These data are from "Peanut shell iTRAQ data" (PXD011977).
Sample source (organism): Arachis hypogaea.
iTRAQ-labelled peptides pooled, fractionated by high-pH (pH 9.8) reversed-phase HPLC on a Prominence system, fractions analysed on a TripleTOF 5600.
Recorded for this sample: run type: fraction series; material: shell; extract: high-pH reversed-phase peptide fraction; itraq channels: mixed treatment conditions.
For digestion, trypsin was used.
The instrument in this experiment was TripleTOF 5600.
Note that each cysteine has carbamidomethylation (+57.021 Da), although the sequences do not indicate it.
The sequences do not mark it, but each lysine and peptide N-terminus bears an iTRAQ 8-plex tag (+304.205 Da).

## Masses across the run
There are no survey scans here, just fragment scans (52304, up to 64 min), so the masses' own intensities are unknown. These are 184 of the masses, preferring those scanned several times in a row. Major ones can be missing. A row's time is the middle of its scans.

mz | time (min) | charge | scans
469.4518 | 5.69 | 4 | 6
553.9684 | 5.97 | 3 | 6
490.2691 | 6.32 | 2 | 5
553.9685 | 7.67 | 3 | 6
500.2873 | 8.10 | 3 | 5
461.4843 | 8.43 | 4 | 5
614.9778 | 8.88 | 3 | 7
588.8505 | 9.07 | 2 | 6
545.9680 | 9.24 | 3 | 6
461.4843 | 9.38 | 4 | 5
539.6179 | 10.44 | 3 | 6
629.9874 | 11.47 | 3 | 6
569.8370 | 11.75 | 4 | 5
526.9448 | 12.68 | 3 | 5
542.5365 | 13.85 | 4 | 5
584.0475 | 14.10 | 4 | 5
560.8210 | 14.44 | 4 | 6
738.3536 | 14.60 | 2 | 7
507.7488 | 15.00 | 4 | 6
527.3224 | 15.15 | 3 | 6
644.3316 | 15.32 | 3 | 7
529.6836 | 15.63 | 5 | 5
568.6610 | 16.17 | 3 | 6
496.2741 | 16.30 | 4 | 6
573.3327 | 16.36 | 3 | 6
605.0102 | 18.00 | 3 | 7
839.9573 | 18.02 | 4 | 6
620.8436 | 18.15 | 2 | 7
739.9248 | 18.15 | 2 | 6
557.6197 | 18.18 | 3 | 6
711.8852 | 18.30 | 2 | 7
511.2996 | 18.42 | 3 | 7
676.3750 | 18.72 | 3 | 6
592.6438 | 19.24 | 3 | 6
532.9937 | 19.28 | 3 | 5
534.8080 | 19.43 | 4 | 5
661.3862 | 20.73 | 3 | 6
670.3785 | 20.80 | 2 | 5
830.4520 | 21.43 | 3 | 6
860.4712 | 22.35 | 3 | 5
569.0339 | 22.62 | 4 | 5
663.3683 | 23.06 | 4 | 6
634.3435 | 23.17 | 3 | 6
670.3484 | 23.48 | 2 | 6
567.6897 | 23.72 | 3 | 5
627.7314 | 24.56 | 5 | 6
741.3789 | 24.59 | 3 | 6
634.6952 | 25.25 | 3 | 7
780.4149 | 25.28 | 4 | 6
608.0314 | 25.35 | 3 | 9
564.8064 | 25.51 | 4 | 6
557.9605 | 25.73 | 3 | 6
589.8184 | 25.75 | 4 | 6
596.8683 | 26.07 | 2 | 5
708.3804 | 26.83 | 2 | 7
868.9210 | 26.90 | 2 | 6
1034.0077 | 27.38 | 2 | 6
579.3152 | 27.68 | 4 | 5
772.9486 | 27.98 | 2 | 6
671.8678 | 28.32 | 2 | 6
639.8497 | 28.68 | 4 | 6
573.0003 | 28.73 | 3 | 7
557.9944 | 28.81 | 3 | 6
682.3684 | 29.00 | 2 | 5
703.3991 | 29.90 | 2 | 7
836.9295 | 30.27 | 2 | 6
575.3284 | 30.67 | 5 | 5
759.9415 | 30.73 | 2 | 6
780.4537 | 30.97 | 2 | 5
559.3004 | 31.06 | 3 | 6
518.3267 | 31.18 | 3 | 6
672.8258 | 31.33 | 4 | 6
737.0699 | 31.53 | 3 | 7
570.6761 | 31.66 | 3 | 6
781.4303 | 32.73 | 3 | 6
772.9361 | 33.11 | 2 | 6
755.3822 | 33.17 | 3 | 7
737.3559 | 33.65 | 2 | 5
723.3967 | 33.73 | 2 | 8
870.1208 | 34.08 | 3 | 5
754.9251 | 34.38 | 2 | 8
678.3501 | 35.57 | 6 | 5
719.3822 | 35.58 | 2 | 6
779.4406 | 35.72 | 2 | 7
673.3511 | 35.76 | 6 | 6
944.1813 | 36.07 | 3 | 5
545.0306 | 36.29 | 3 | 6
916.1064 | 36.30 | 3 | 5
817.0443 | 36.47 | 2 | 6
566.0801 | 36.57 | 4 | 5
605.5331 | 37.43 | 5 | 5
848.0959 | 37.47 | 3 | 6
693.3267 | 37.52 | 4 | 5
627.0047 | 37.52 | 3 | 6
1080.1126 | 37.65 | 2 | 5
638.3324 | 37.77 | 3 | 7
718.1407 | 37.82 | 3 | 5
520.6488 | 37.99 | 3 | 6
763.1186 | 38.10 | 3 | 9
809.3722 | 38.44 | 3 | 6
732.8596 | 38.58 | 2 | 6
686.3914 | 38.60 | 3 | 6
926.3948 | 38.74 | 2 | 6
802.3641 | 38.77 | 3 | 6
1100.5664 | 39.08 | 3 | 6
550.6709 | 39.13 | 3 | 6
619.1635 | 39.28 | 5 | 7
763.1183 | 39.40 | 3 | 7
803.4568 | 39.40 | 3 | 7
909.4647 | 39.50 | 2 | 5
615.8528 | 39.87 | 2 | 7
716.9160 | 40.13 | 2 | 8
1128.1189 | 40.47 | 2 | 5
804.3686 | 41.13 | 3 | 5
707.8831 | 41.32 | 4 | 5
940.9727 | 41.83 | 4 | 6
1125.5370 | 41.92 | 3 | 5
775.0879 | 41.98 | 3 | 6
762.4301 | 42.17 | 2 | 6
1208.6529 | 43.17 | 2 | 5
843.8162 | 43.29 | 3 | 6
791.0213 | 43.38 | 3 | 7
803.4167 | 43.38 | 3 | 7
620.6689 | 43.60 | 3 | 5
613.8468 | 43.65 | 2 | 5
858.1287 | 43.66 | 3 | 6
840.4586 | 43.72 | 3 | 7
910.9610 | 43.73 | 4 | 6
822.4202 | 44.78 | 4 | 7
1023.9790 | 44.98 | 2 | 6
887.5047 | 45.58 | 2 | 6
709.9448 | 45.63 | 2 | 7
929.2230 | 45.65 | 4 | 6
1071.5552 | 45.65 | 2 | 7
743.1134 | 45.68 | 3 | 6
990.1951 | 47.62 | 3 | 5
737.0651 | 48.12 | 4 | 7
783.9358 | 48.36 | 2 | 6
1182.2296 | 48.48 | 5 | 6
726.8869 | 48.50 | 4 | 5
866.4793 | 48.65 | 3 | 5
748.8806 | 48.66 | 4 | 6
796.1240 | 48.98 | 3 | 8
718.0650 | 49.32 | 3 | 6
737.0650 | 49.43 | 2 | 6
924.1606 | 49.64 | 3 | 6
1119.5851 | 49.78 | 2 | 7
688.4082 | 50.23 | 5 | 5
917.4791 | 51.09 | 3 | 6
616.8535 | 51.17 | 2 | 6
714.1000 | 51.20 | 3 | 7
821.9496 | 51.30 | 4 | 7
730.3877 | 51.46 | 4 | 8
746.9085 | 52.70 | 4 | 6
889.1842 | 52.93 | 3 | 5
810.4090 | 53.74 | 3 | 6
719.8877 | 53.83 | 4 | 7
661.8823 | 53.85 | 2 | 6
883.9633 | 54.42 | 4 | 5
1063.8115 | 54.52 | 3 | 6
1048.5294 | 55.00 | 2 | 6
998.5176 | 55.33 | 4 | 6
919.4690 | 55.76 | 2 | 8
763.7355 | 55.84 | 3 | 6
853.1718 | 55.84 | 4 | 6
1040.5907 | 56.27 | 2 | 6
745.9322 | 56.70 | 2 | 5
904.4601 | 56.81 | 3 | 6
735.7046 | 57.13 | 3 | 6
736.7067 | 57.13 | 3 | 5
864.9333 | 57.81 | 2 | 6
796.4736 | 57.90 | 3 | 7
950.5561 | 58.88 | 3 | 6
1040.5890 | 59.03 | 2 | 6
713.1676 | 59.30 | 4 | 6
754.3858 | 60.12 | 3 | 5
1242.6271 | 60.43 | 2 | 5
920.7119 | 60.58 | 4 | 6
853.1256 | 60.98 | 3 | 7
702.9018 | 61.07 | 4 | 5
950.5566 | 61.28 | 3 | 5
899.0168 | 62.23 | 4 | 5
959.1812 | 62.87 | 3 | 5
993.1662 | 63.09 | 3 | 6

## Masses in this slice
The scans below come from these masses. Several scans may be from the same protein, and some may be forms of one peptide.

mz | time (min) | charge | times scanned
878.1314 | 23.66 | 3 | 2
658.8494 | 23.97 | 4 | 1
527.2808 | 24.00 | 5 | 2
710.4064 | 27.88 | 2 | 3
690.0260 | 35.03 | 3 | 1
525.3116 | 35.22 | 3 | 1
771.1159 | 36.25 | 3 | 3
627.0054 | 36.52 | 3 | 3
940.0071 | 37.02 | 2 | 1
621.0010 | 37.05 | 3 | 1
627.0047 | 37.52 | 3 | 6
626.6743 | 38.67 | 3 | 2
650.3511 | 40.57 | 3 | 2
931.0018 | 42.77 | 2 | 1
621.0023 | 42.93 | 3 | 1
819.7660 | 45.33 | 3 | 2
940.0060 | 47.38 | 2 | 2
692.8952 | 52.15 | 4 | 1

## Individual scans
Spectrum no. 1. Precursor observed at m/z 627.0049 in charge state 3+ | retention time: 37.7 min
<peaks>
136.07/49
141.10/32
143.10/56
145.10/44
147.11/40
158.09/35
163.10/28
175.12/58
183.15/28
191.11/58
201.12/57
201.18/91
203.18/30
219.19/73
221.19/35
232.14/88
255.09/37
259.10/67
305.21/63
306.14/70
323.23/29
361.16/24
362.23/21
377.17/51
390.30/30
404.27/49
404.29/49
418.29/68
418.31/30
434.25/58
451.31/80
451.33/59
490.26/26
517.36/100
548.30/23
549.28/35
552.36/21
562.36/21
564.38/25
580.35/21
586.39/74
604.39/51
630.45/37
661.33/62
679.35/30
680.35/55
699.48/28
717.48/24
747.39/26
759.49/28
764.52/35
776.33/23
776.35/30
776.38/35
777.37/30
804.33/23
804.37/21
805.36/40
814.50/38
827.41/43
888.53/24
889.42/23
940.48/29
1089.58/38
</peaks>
Peak labels: y1 +R (175.12), y2 +G (232.14), y7 (661.33), y8 +N[+0.9840] (776.35), y9 +I (889.42), b1 +L (418.29), b2 +V (517.36), b3 +S (604.39), b4 +I (717.48), y1-NH3 (158.09), b3-H2O (586.39), b4-H2O (699.48), a1 (390.30), cleaved tag (305.21)
Proposed peptides:
1) LVSIASDIN[+0.9840]GSLGDGR [99%]

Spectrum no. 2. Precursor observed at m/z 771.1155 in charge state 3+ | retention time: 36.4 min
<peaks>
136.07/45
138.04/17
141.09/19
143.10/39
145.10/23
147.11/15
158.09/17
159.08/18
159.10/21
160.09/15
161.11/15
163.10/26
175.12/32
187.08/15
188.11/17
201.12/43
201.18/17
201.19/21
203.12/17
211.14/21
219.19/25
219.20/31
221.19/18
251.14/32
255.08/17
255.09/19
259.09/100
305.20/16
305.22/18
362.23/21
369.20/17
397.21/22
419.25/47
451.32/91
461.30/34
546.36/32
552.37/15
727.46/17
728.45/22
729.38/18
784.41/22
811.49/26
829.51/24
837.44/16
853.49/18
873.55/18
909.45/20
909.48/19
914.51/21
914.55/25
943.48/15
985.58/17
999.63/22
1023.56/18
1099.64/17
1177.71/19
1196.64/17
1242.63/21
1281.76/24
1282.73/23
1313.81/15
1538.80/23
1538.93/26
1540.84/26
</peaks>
Peak labels: y9 (914.55), y10 +A (985.58), y11 +N (1099.64), b1 +G (362.23), b2 +V (461.30), b5 +PVA (728.45), b6 +T (829.51), b8 +VA (999.63), y12-NH3 (1196.64), b6-H2O (811.49), cleaved tag (305.22)
Proposed peptides:
1) GVPVATVAVNNATNAGLLAVR [90%]

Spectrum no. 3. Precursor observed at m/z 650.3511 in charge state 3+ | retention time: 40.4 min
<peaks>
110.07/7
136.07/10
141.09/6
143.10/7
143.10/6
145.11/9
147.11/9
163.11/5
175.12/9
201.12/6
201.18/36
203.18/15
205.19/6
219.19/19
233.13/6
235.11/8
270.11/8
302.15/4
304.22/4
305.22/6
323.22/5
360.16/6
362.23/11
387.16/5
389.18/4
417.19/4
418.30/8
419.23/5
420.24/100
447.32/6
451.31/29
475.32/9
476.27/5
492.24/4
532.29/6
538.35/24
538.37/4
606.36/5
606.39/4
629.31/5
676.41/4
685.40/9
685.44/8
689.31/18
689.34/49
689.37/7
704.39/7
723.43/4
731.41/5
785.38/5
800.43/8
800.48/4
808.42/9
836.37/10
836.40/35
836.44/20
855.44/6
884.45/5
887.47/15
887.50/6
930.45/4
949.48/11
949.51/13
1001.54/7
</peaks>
Peak labels: y1 +K (451.31), y2 +S (538.35), y3 +F (685.40), y5 +SD (887.47), b1 +D (420.24), b4 +PGD (689.34), b5 +F (836.40), b6 +L (949.48), internal-PGD (270.11)
Proposed peptides:
1) DPGDFLLSDFSK [99%]

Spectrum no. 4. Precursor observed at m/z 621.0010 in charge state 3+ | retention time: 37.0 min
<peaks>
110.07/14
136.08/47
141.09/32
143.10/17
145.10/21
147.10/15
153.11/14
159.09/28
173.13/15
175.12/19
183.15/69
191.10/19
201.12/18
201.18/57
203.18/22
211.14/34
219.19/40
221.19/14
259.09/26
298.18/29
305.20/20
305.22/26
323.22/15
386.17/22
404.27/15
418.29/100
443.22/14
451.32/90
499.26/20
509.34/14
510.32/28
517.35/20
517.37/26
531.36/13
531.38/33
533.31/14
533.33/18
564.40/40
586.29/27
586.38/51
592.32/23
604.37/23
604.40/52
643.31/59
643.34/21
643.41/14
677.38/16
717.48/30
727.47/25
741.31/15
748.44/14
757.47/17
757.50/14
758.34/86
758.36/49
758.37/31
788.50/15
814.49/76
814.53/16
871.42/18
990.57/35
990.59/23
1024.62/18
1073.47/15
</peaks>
Relative to scan 1, this peptide measures about 18.01 Da lighter. Shared peaks include scan 1's b1, b2, b3, b4 and y1. Shifted by that mass: that scan's y8 to 758.34, y9 to 871.42.
Peak labels: y1 +R (175.12), y8 (758.34), y9 +I (871.42), y11 +SD (1073.47), b1 +L (418.29), b2 +V (517.37), b3 +S (604.40), b4 +I (717.48), b5 +A (788.50), b7 +SD (990.57), y4-H2O (386.17), y5-H2O (499.26), y6-H2O (586.29), y7-H2O (643.31), y8-NH3 (741.31), b3-H2O (586.38)
Proposed peptides:
1) LVSIASDIN[-17.0265]GSLGDGR [70%]

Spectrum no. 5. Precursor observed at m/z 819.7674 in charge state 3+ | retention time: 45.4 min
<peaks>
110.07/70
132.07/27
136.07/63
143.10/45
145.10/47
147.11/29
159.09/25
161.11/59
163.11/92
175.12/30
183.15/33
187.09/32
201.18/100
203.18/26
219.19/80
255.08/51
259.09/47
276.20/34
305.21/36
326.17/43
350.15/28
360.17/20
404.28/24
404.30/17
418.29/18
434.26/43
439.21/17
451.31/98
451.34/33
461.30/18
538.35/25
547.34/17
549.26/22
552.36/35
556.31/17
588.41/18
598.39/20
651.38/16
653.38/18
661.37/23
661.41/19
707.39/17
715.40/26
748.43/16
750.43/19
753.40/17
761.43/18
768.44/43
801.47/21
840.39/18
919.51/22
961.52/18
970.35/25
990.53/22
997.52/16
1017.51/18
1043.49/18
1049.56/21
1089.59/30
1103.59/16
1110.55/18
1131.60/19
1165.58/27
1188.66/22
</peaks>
Peak labels: y1 +K (451.31), y2 +F (598.39), b1 +E (434.26), b2 +L (547.34), immonium H (110.07), cleaved tag (305.21)
Proposed peptides:
1) ELNLDEFITHEVDFK [45%]

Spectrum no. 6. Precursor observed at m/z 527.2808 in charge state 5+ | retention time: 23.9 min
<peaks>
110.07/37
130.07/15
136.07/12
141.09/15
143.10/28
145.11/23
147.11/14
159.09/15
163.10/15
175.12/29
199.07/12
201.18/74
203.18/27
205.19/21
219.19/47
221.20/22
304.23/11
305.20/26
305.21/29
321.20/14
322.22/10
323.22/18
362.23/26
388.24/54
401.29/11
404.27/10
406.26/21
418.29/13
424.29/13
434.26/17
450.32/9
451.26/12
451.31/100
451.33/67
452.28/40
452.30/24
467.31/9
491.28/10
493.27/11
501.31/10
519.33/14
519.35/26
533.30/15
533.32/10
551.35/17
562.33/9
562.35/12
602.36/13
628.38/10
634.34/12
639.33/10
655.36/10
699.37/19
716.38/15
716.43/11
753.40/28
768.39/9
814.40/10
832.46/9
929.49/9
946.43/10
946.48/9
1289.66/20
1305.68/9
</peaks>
Peak labels: y1 +K (451.31), b1 +F (452.28), b2 +V (551.35), b4 +SD (753.40), b7²⁺ +VGR (533.30), b9²⁺ +FP (655.36), y2-NH3 (562.35), y10-H2O (1305.68), a1 (424.29)
Proposed peptides:
1) FVSDVGRFPVAGSEDDAQK [90%]

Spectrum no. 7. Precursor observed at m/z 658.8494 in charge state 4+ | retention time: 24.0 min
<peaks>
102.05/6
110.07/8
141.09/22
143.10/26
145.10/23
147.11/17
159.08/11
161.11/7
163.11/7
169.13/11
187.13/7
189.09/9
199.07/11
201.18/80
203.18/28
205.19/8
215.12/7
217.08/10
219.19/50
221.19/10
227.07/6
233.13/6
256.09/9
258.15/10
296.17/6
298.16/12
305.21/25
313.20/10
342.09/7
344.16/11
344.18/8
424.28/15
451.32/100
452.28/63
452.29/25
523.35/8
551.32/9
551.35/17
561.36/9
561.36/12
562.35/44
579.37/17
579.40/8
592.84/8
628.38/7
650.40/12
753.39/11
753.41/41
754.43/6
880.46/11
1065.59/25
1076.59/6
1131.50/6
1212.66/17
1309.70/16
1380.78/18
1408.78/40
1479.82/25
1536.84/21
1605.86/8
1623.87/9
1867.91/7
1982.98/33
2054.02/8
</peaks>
Same neutral mass as scan 6, in a different charge state and at about the same time. Recurring here: scan 6's b1, b2, b4 and y1.
Peak labels: y1 +K (451.32), y2 +Q (579.37), y3 +A (650.40), y5 +DD (880.46), b1 +F (452.28), b2 +V (551.35), b4 +SD (753.41), b7 +VGR (1065.59), b8 +F (1212.66), b9 +P (1309.70), b10 +V (1408.78), b11 +A (1479.82), b12 +G (1536.84), b13 +S (1623.87), b16 +EDD (1982.98), b17 +A (2054.02), y2-H2O (561.36), y2-NH3 (562.35), b13-H2O (1605.86), a1 (424.28), a2 (523.35), a10 (1380.78), internal-VGR (313.20), immonium E (102.05), cleaved tag (305.21)
Proposed peptides:
1) FVSDVGRFPVAGSEDDAQK [99%]

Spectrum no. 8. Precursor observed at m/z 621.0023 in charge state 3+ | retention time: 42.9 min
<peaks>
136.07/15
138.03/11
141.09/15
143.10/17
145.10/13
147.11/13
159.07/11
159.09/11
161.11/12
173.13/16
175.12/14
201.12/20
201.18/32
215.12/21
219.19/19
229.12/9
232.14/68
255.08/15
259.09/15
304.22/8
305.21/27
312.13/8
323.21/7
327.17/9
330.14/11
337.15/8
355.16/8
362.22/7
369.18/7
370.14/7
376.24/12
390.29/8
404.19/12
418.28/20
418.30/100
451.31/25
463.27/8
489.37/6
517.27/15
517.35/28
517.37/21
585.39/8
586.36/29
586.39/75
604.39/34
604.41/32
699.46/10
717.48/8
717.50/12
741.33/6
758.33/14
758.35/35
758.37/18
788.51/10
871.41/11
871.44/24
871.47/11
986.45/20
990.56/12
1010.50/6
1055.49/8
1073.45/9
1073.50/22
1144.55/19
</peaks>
Against scan 1, the neutral mass is about 18.01 Da lighter. The peaks in common include that scan's b2, b3, b4, y1 and y2. Shifted by that mass: that scan's y8 to 758.35.
Peak labels: y1 +R (175.12), y2 +G (232.14), y4 +GD (404.19), y5 +L (517.27), y8 +N[-17.0265]GS (758.35), y9 +I (871.44), y10 +D (986.45), y11 +S (1073.50), b1 +L (418.30), b2 +V (517.37), b3 +S (604.39), b4 +I (717.48), b5 +A (788.51), b7 +SD (990.56), y2-NH3 (215.12), y3-NH3 (330.14), y11-H2O (1055.49), b3-H2O (586.39), b4-H2O (699.46), a2 (489.37), internal-SI-CO (173.13), internal-SI (201.12), internal-DI (229.12)
Proposed peptides:
1) LVSIASDIN[-17.0265]GSLGDGR [70%]

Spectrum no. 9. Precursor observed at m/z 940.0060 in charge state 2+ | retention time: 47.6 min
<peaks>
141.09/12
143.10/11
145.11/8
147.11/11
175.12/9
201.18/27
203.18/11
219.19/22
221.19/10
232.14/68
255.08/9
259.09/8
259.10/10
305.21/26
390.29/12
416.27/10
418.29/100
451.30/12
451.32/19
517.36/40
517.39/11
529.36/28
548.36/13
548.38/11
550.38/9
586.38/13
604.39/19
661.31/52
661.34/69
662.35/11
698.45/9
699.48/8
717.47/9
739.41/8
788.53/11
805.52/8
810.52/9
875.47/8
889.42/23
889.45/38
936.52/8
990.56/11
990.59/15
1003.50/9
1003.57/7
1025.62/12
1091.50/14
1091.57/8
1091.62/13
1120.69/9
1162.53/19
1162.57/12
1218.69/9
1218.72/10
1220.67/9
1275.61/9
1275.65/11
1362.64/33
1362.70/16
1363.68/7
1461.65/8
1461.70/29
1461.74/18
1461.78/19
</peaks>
The same neutral mass as scan 1, at another charge, but 10 min later. The peaks in common include that scan's b1, b2, b3, y1, y2 and y7.
Peak labels: y1 +R (175.12), y2 +G (232.14), y7 (661.34), y9 +IN[+0.9840] (889.45), y11 +SD (1091.50), y12 +A (1162.53), y13 +I (1275.61), y14 +S (1362.64), y15 +V (1461.70), b1 +L (418.29), b2 +V (517.36), b3 +S (604.39), b5 +IA (788.53), b7 +SD (990.59), b9 +IN[+0.9840] (1218.69), b3-H2O (586.38), b4-H2O (699.48), cleaved tag (305.21)
Proposed peptides:
1) LVSIASDIN[+0.9840]GSLGDGR [99%]

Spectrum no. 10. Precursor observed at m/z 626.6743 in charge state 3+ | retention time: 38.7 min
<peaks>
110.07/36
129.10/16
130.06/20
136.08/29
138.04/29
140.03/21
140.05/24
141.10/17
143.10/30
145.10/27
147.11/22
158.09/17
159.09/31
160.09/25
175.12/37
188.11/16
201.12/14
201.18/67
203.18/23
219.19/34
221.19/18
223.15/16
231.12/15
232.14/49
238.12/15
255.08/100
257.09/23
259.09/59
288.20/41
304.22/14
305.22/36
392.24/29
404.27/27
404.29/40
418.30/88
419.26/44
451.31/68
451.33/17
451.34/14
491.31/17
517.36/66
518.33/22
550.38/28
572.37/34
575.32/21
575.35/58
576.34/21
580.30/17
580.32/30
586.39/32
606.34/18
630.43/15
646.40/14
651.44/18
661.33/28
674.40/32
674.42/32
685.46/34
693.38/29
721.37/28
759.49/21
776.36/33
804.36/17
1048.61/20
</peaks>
Compared with scan 1, this peptide measures about 0.99 Da lighter. The peaks in common include that scan's b1, b2, y1, y2 and y7.
Peak labels: y1 +R (175.12), y2 +G (232.14), y7 (661.33), b1 +L (418.30), b2 +V (517.36), b3-H2O (586.39)
Proposed peptides:
1) LVSIASDINGSLGDGR [90%]

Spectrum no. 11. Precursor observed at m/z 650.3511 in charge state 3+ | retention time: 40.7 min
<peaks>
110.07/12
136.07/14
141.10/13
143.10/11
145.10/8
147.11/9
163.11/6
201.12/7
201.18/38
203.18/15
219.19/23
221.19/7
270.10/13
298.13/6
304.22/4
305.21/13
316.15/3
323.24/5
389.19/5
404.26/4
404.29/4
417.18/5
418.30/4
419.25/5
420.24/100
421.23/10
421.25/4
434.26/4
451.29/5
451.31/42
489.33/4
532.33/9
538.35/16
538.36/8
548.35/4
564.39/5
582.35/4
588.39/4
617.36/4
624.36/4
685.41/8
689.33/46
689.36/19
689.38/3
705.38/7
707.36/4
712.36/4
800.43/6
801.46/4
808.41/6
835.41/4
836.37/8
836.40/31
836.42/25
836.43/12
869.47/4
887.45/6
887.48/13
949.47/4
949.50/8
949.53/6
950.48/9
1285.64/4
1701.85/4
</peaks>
Same precursor as scan 3 and at about the same time. Shared peaks include that scan's b1, b4, b5, b6, y1, y2, y3 and y5.
Peak labels: y1 +K (451.31), y2 +S (538.35), y3 +F (685.41), y4 +D (800.43), y5 +S (887.48), b1 +D (420.24), b4 +PGD (689.33), b5 +F (836.42), b6 +L (949.50), y5-H2O (869.47), a5 (808.41), internal-PGD (270.10), internal-LSD (316.15), internal-PGDF (417.18), cleaved tag (305.21)
Proposed peptides:
1) DPGDFLLSDFSK [99%]

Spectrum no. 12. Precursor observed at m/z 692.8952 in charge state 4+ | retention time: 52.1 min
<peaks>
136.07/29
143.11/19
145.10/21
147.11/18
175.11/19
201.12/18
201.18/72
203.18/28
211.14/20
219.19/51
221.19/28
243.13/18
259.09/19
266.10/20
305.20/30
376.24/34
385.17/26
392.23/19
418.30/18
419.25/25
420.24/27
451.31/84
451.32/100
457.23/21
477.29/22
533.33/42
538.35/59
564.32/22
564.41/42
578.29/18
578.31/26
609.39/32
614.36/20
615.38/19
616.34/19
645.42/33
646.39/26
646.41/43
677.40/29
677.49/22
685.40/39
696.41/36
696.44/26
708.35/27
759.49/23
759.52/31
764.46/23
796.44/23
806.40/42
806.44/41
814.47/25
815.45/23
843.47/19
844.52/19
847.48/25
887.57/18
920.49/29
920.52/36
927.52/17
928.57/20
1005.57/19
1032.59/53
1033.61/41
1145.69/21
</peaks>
Peak labels: y1 +K (451.32), y2 +I (564.41), y3 +I (677.49), b1 +A (376.24), b2 +T (477.29), b3 +S (564.32), b4 +L (677.40), b5 +S (764.46), y5-H2O (887.57), b6-H2O (847.48), b8-H2O (1005.57)
Proposed peptides:
1) ATSLSTASIDDAVVIDDIIIK [90%]

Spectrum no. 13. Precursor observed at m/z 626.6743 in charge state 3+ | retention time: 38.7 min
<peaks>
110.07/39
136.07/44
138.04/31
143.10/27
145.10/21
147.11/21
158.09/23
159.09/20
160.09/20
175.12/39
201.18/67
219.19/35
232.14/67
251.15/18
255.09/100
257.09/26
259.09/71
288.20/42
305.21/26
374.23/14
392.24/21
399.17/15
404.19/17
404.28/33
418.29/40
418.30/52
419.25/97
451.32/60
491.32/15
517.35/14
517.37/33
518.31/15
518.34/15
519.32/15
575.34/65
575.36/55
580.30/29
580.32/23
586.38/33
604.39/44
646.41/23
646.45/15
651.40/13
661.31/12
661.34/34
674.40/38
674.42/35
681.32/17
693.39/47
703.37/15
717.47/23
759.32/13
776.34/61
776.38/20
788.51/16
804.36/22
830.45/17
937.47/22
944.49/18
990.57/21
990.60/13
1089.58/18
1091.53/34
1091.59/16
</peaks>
Same precursor as scan 10 and at about the same time. Recurring here: scan 10's b1, b2, y1, y2 and y7.
Peak labels: y1 +R (175.12), y2 +G (232.14), y4 +GD (404.19), y7 +GSL (661.34), y14²⁺ (681.32), b1 +L (418.30), b2 +V (517.37), b3 +S (604.39), b4 +I (717.47), b5 +A (788.51), b7 +SD (990.57), y1-NH3 (158.09), b3-H2O (586.38), cleaved tag (305.21)
Proposed peptides:
1) LVSIASDINGSLGDGR [99%]

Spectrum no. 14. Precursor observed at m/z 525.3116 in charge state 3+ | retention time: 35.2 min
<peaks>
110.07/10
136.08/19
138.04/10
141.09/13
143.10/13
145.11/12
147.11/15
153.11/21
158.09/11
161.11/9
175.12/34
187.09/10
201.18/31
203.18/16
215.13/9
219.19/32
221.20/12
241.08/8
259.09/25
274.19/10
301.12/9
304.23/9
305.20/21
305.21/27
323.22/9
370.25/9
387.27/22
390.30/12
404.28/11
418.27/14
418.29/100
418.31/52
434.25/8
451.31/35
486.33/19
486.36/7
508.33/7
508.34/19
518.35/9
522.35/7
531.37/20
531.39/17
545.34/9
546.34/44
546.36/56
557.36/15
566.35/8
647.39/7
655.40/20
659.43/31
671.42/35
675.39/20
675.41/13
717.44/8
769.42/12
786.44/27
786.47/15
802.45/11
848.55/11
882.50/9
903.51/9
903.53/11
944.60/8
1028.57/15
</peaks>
Peak labels: y1 +R (175.12), y2 +V (274.19), y3 +L (387.27), y6 +NAV (671.42), y7 +N[+0.9840] (786.44), y9 +EL (1028.57), b1 +L (418.29), b2 +Q (546.36), b3 +E (675.39), b5 +LN[+0.9840] (903.51), y1-NH3 (158.09), y3-NH3 (370.25), y7-NH3 (769.42), y8-NH3 (882.50), a1 (390.30), a3 (647.39)
Proposed peptides:
1) LQELN[+0.9840]NAVLVR [98%]

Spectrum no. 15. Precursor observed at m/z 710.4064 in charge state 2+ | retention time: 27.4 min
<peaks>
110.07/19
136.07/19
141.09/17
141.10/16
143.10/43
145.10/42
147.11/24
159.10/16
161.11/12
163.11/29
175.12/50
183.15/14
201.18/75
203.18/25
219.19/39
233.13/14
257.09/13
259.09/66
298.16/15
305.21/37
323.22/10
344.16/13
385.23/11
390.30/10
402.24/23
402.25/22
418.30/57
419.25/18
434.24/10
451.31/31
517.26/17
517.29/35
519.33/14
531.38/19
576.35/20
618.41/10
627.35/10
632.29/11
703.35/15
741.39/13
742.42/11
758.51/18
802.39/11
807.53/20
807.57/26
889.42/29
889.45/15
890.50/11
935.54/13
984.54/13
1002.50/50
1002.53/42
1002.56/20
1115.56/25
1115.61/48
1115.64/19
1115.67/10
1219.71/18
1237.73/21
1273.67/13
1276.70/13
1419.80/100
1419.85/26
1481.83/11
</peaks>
Peak labels: y1 +R (175.12), y3 +NL (402.25), y4 +D (517.26), y5 +D (632.29), y6 +A (703.35), y7 +V (802.39), y8 +S (889.45), y9 +L (1002.53), b1 +I (418.30), b2 +L (531.38), b3 +S (618.41), y3-NH3 (385.23), b8-NH3 (1115.61), a1 (390.30), prec (1419.80)
Proposed peptides:
1) ILSVADDNLR [99%]

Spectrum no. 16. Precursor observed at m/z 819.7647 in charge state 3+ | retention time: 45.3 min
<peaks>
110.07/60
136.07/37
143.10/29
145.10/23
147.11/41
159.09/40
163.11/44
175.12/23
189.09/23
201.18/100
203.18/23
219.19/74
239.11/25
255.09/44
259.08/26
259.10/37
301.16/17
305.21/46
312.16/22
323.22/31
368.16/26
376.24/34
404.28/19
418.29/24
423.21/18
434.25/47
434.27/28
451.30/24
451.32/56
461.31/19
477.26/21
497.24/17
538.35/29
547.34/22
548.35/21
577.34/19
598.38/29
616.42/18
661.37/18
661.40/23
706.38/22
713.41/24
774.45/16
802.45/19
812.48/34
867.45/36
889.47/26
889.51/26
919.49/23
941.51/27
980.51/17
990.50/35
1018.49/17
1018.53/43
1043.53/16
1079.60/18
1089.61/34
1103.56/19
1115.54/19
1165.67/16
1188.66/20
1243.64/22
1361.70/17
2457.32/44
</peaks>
Peak labels: y1 +K (451.32), y2 +F (598.38), y3 +D (713.41), y4 +V (812.48), y5 +E (941.51), b1 +E (434.25), b2 +L (547.34), b3 +N (661.37), b4 +L (774.45), b5 +D (889.51), b6 +E (1018.53), b9-H2O (1361.70), immonium H (110.07), cleaved tag (305.21)
Proposed peptides:
1) ELNLDEFITHEVDFK [90%]

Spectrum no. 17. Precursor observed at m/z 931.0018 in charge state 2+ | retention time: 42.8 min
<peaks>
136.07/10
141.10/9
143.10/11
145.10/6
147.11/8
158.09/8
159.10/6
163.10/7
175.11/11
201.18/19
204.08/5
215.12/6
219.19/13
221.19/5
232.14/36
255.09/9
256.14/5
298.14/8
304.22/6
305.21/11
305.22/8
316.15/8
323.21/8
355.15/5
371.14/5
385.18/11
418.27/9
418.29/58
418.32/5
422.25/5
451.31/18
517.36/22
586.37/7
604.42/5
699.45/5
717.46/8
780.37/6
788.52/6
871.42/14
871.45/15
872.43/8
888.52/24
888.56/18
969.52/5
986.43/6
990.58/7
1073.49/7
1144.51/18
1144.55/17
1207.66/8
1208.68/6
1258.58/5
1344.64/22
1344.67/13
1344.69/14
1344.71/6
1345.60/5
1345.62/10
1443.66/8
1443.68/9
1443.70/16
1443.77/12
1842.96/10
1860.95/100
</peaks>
Peak labels: y2 +GR (232.14), y9 (871.42), y11 +SD (1073.49), y12 +A (1144.51), y14 +SI (1344.64), y15 +V (1443.70), b1 +L (418.29), b2 +V (517.36), b5 +SIA (788.52), b7 +SD (990.58), b11 (1344.71), internal-SDI-H2O (298.14), internal-SDI (316.15)
Proposed peptides:
1) LVSIASDIN[-17.0265]GSLGDGR [35%]

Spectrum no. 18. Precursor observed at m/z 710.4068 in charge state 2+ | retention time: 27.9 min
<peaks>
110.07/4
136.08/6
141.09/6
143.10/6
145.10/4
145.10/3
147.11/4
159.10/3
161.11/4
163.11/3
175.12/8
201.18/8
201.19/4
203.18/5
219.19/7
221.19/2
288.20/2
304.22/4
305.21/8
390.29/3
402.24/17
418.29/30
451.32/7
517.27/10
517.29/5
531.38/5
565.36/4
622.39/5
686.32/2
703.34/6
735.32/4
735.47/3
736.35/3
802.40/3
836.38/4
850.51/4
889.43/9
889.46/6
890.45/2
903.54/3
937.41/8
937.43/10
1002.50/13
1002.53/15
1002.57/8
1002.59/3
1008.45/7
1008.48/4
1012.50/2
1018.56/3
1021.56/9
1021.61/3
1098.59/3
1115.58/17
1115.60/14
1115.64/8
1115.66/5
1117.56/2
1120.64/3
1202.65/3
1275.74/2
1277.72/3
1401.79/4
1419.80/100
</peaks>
Same precursor as scan 15. The peaks in common include that scan's b1, b2, y1, y3, y4, y6, y7 and y9.
Peak labels: y1 +R (175.12), y2 +L (288.20), y3 +N (402.24), y4 +D (517.27), y6 +AD (703.34), y7 +V (802.40), y8 +S (889.43), y9 +L (1002.53), b1 +I (418.29), b2 +L (531.38), b6 (903.54), b7 +D (1018.56), b8-NH3 (1115.58), a1 (390.29), prec (1419.80), cleaved tag (305.21)
Proposed peptides:
1) ILSVADDNLR [99%]

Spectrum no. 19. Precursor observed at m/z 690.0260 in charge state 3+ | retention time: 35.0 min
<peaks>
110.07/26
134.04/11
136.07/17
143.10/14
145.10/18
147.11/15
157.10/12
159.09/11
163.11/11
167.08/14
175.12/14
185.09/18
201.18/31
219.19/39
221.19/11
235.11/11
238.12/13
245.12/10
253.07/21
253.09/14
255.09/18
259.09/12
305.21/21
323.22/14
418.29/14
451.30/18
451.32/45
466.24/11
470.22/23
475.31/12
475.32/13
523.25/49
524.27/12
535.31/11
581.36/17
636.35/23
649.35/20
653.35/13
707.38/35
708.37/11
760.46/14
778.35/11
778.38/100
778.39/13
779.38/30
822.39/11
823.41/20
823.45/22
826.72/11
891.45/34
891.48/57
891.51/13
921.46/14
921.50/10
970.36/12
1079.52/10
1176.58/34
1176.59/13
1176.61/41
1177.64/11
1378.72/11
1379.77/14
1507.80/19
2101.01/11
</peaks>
Peak labels: y1 +R (175.12), y4 +GFS (466.24), y5 +G (523.25), y6 +L (636.35), y7 +A (707.38), y9 +VD (921.46), y12 +PSA (1176.59), b2 +TE (535.31), b3 +N (649.35), b4 +E (778.39), b5 +L (891.48), y2-NH3 (245.12), y16-H2O²⁺ (822.39), internal-PSAVD (470.22), cleaved tag (305.21)
Proposed peptides:
1) TENELPSAVDALGGFSR picked at isotope +1 [99%]

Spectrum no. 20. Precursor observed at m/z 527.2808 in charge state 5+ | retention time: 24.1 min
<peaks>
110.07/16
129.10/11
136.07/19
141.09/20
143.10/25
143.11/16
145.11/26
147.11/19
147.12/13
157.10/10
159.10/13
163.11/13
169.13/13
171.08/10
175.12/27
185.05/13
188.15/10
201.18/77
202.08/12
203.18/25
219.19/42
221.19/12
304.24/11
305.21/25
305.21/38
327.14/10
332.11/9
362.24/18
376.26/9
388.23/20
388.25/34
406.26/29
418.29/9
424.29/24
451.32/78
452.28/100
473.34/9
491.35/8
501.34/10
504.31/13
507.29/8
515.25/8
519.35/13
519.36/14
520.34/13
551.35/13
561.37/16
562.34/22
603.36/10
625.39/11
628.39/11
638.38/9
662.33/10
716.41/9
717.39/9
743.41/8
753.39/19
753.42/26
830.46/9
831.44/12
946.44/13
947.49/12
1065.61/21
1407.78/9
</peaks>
Same precursor as scan 6 and at about the same time. The peaks in common include that scan's b1, b2 and y1.
Peak labels: y1 +K (451.32), y10²⁺ (662.33), b1 +F (452.28), b2 +V (551.35), b3 +S (638.38), b4 +D (753.42), b7 +VGR (1065.61), y2-H2O (561.37), y2-NH3 (562.34), a1 (424.29), cleaved tag (305.21)
Proposed peptides:
1) FVSDVGRFPVAGSEDDAQK [90%]

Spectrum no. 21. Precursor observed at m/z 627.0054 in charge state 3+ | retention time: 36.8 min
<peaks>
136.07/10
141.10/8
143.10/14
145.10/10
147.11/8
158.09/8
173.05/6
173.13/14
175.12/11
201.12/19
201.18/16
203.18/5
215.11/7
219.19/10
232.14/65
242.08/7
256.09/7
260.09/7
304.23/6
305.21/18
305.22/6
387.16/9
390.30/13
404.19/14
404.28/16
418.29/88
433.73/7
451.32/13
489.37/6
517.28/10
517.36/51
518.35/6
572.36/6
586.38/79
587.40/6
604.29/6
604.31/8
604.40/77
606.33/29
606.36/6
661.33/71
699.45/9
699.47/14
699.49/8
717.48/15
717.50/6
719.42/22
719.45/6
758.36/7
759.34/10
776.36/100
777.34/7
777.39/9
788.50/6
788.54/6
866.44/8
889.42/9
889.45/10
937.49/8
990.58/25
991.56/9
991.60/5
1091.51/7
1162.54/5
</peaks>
Same precursor as scan 1. The peaks in common include that scan's b1, b2, b3, b4, y1, y2, y7 and y8.
Peak labels: y1 +R (175.12), y2 +G (232.14), y4 +GD (404.19), y5 +L (517.28), y6 +S (604.31), y7 +G (661.33), y8 +N[+0.9840] (776.36), y9 +I (889.45), y11 +SD (1091.51), y12 +A (1162.54), b1 +L (418.29), b2 +V (517.36), b3 +S (604.40), b4 +I (717.48), b7 +ASD (990.58), y1-NH3 (158.09), y2-NH3 (215.11), y4-NH3 (387.16), y8-H2O (758.36), b3-H2O (586.38), b4-H2O (699.47), a1 (390.30), a2 (489.37), internal-SI-CO (173.13), internal-SI (201.12), internal-N[+0.9840]GS-H2O (242.08), internal-N[+0.9840]GS (260.09)
Proposed peptides:
1) LVSIASDIN[+0.9840]GSLGDGR [99%]

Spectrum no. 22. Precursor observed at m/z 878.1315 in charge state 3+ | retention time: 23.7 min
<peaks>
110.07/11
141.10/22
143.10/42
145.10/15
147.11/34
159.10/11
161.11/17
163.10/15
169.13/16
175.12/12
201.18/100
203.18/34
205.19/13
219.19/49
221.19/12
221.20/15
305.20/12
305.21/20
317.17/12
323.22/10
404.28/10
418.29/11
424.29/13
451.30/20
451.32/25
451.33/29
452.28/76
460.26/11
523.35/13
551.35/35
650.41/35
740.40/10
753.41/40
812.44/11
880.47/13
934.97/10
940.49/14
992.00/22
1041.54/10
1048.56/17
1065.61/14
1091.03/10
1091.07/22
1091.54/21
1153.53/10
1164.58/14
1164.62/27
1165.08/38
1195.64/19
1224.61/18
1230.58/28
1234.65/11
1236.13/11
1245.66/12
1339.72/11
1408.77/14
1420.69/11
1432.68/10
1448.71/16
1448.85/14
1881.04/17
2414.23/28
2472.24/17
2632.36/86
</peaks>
The same neutral mass as scan 7, at another charge and at about the same time. The peaks in common include scan 7's b1, b2, b4, b7, b10, y1, y3 and y5.
Peak labels: y1 +K (451.32), y3 +AQ (650.41), y5 +DD (880.47), y9 (1224.61), y15²⁺ (940.49), y17²⁺ +SD (1041.54), y18²⁺ +V (1091.07), b1 +F (452.28), b2 +V (551.35), b4 +SD (753.41), b7 +VGR (1065.61), b10 +FPV (1408.77), b11²⁺ +A (740.40), b13²⁺ +GS (812.44), b16²⁺ +EDD (992.00), b18²⁺ +AQ (1091.54), b7-NH3 (1048.56), b8-NH3 (1195.64), a1 (424.29), a2 (523.35), cleaved tag (305.21)
Proposed peptides:
1) FVSDVGRFPVAGSEDDAQK [99%]

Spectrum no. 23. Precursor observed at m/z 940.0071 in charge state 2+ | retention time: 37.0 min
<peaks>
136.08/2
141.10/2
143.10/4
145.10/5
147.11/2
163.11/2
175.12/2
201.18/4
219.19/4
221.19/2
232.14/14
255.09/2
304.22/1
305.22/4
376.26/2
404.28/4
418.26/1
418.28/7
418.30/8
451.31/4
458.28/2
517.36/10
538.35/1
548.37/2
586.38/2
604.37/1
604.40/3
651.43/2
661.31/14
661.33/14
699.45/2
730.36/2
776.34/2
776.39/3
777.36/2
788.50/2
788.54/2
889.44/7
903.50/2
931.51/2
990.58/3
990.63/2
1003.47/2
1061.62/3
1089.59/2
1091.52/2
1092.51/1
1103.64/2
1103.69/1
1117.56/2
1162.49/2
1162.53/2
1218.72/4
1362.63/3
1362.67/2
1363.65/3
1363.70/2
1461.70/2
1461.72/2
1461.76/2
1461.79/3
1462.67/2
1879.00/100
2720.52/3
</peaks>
The same precursor as scan 9, but 11 min earlier. The peaks in common include that scan's b7, y1, y2, y7, y9, y12, y14 and y15.
Peak labels: y1 +R (175.12), y2 +G (232.14), y7 (661.33), y9 +IN[+0.9840] (889.44), y12 +ASD (1162.53), y14 +SI (1362.67), y15 +V (1461.72), b1 +L (418.30), b2 +V (517.36), b3 +S (604.40), b5 +IA (788.50), b7 +SD (990.58), b8 +I (1103.64), b3-H2O (586.38), prec-NH3²⁺ (931.51), cleaved tag (305.22)
Proposed peptides:
1) LVSIASDIN[+0.9840]GSLGDGR [98%]

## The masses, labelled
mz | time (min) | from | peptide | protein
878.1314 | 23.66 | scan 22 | FVSDVGRFPVAGSEDDAQK | E1 ubiquitin-activating enzyme (A0A445C6Y4)
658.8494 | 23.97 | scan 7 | FVSDVGRFPVAGSEDDAQK | E1 ubiquitin-activating enzyme (A0A445C6Y4)
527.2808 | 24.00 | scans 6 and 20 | FVSDVGRFPVAGSEDDAQK | E1 ubiquitin-activating enzyme (A0A445C6Y4)
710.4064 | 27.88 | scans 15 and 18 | ILSVADDNLR | phosphoribosylaminoimidazole carboxylase (A0A444XNG7)
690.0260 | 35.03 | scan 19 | TENELPSAVDALGGFSR picked at isotope +1 | phosphoribosylaminoimidazole carboxylase (A0A444XNG7)
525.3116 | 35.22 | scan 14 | LQELN[+0.9840]NAVLVR | E1 ubiquitin-activating enzyme (A0A445C6Y4)
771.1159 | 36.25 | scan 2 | GVPVATVAVNNATNAGLLAVR | phosphoribosylaminoimidazole carboxylase (A0A444XNG7)
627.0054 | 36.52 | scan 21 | LVSIASDIN[+0.9840]GSLGDGR | E1 ubiquitin-activating enzyme (A0A445C6Y4)
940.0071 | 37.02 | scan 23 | LVSIASDIN[+0.9840]GSLGDGR | E1 ubiquitin-activating enzyme (A0A445C6Y4)
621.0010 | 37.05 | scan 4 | LVSIASDIN[-17.0265]GSLGDGR (uncertain) | E1 ubiquitin-activating enzyme (A0A445C6Y4), if the peptide is right
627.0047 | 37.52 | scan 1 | LVSIASDIN[+0.9840]GSLGDGR | E1 ubiquitin-activating enzyme (A0A445C6Y4)
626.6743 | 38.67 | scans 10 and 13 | LVSIASDINGSLGDGR | E1 ubiquitin-activating enzyme (A0A445C6Y4)
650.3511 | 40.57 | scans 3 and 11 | DPGDFLLSDFSK | E1 ubiquitin-activating enzyme (A0A445C6Y4)
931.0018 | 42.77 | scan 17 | LVSIASDIN[-17.0265]GSLGDGR (only a guess) | E1 ubiquitin-activating enzyme (A0A445C6Y4), if the peptide is right
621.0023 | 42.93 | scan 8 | LVSIASDIN[-17.0265]GSLGDGR (uncertain) | E1 ubiquitin-activating enzyme (A0A445C6Y4), if the peptide is right
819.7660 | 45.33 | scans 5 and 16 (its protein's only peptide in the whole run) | ELNLDEFITHEVDFK | alcohol dehydrogenase (A0A444YEB4) (rests on one peptide)
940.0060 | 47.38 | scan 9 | LVSIASDIN[+0.9840]GSLGDGR | E1 ubiquitin-activating enzyme (A0A445C6Y4)
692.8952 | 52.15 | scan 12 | ATSLSTASIDDAVVIDDIIIK | a variant or close relative of E1 ubiquitin-activating enzyme (A0A445C6Y4)

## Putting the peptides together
- Scans 1, 3, 6, 7, 9, 10, 11, 12, 13, 14, 20, 21, 22 and 23: 5 peptides of E1 ubiquitin-activating enzyme (Ahy_A07g032472, A0A445C6Y4) or of its close relatives. Scans 4, 8 and 17 may belong here too.
- Scans 2, 15, 18 and 19: 3 peptides of phosphoribosylaminoimidazole carboxylase (Ahy_B09g097121, A0A444XNG7). These scans cover residues 242-258 and 578-608 of its 640 residues.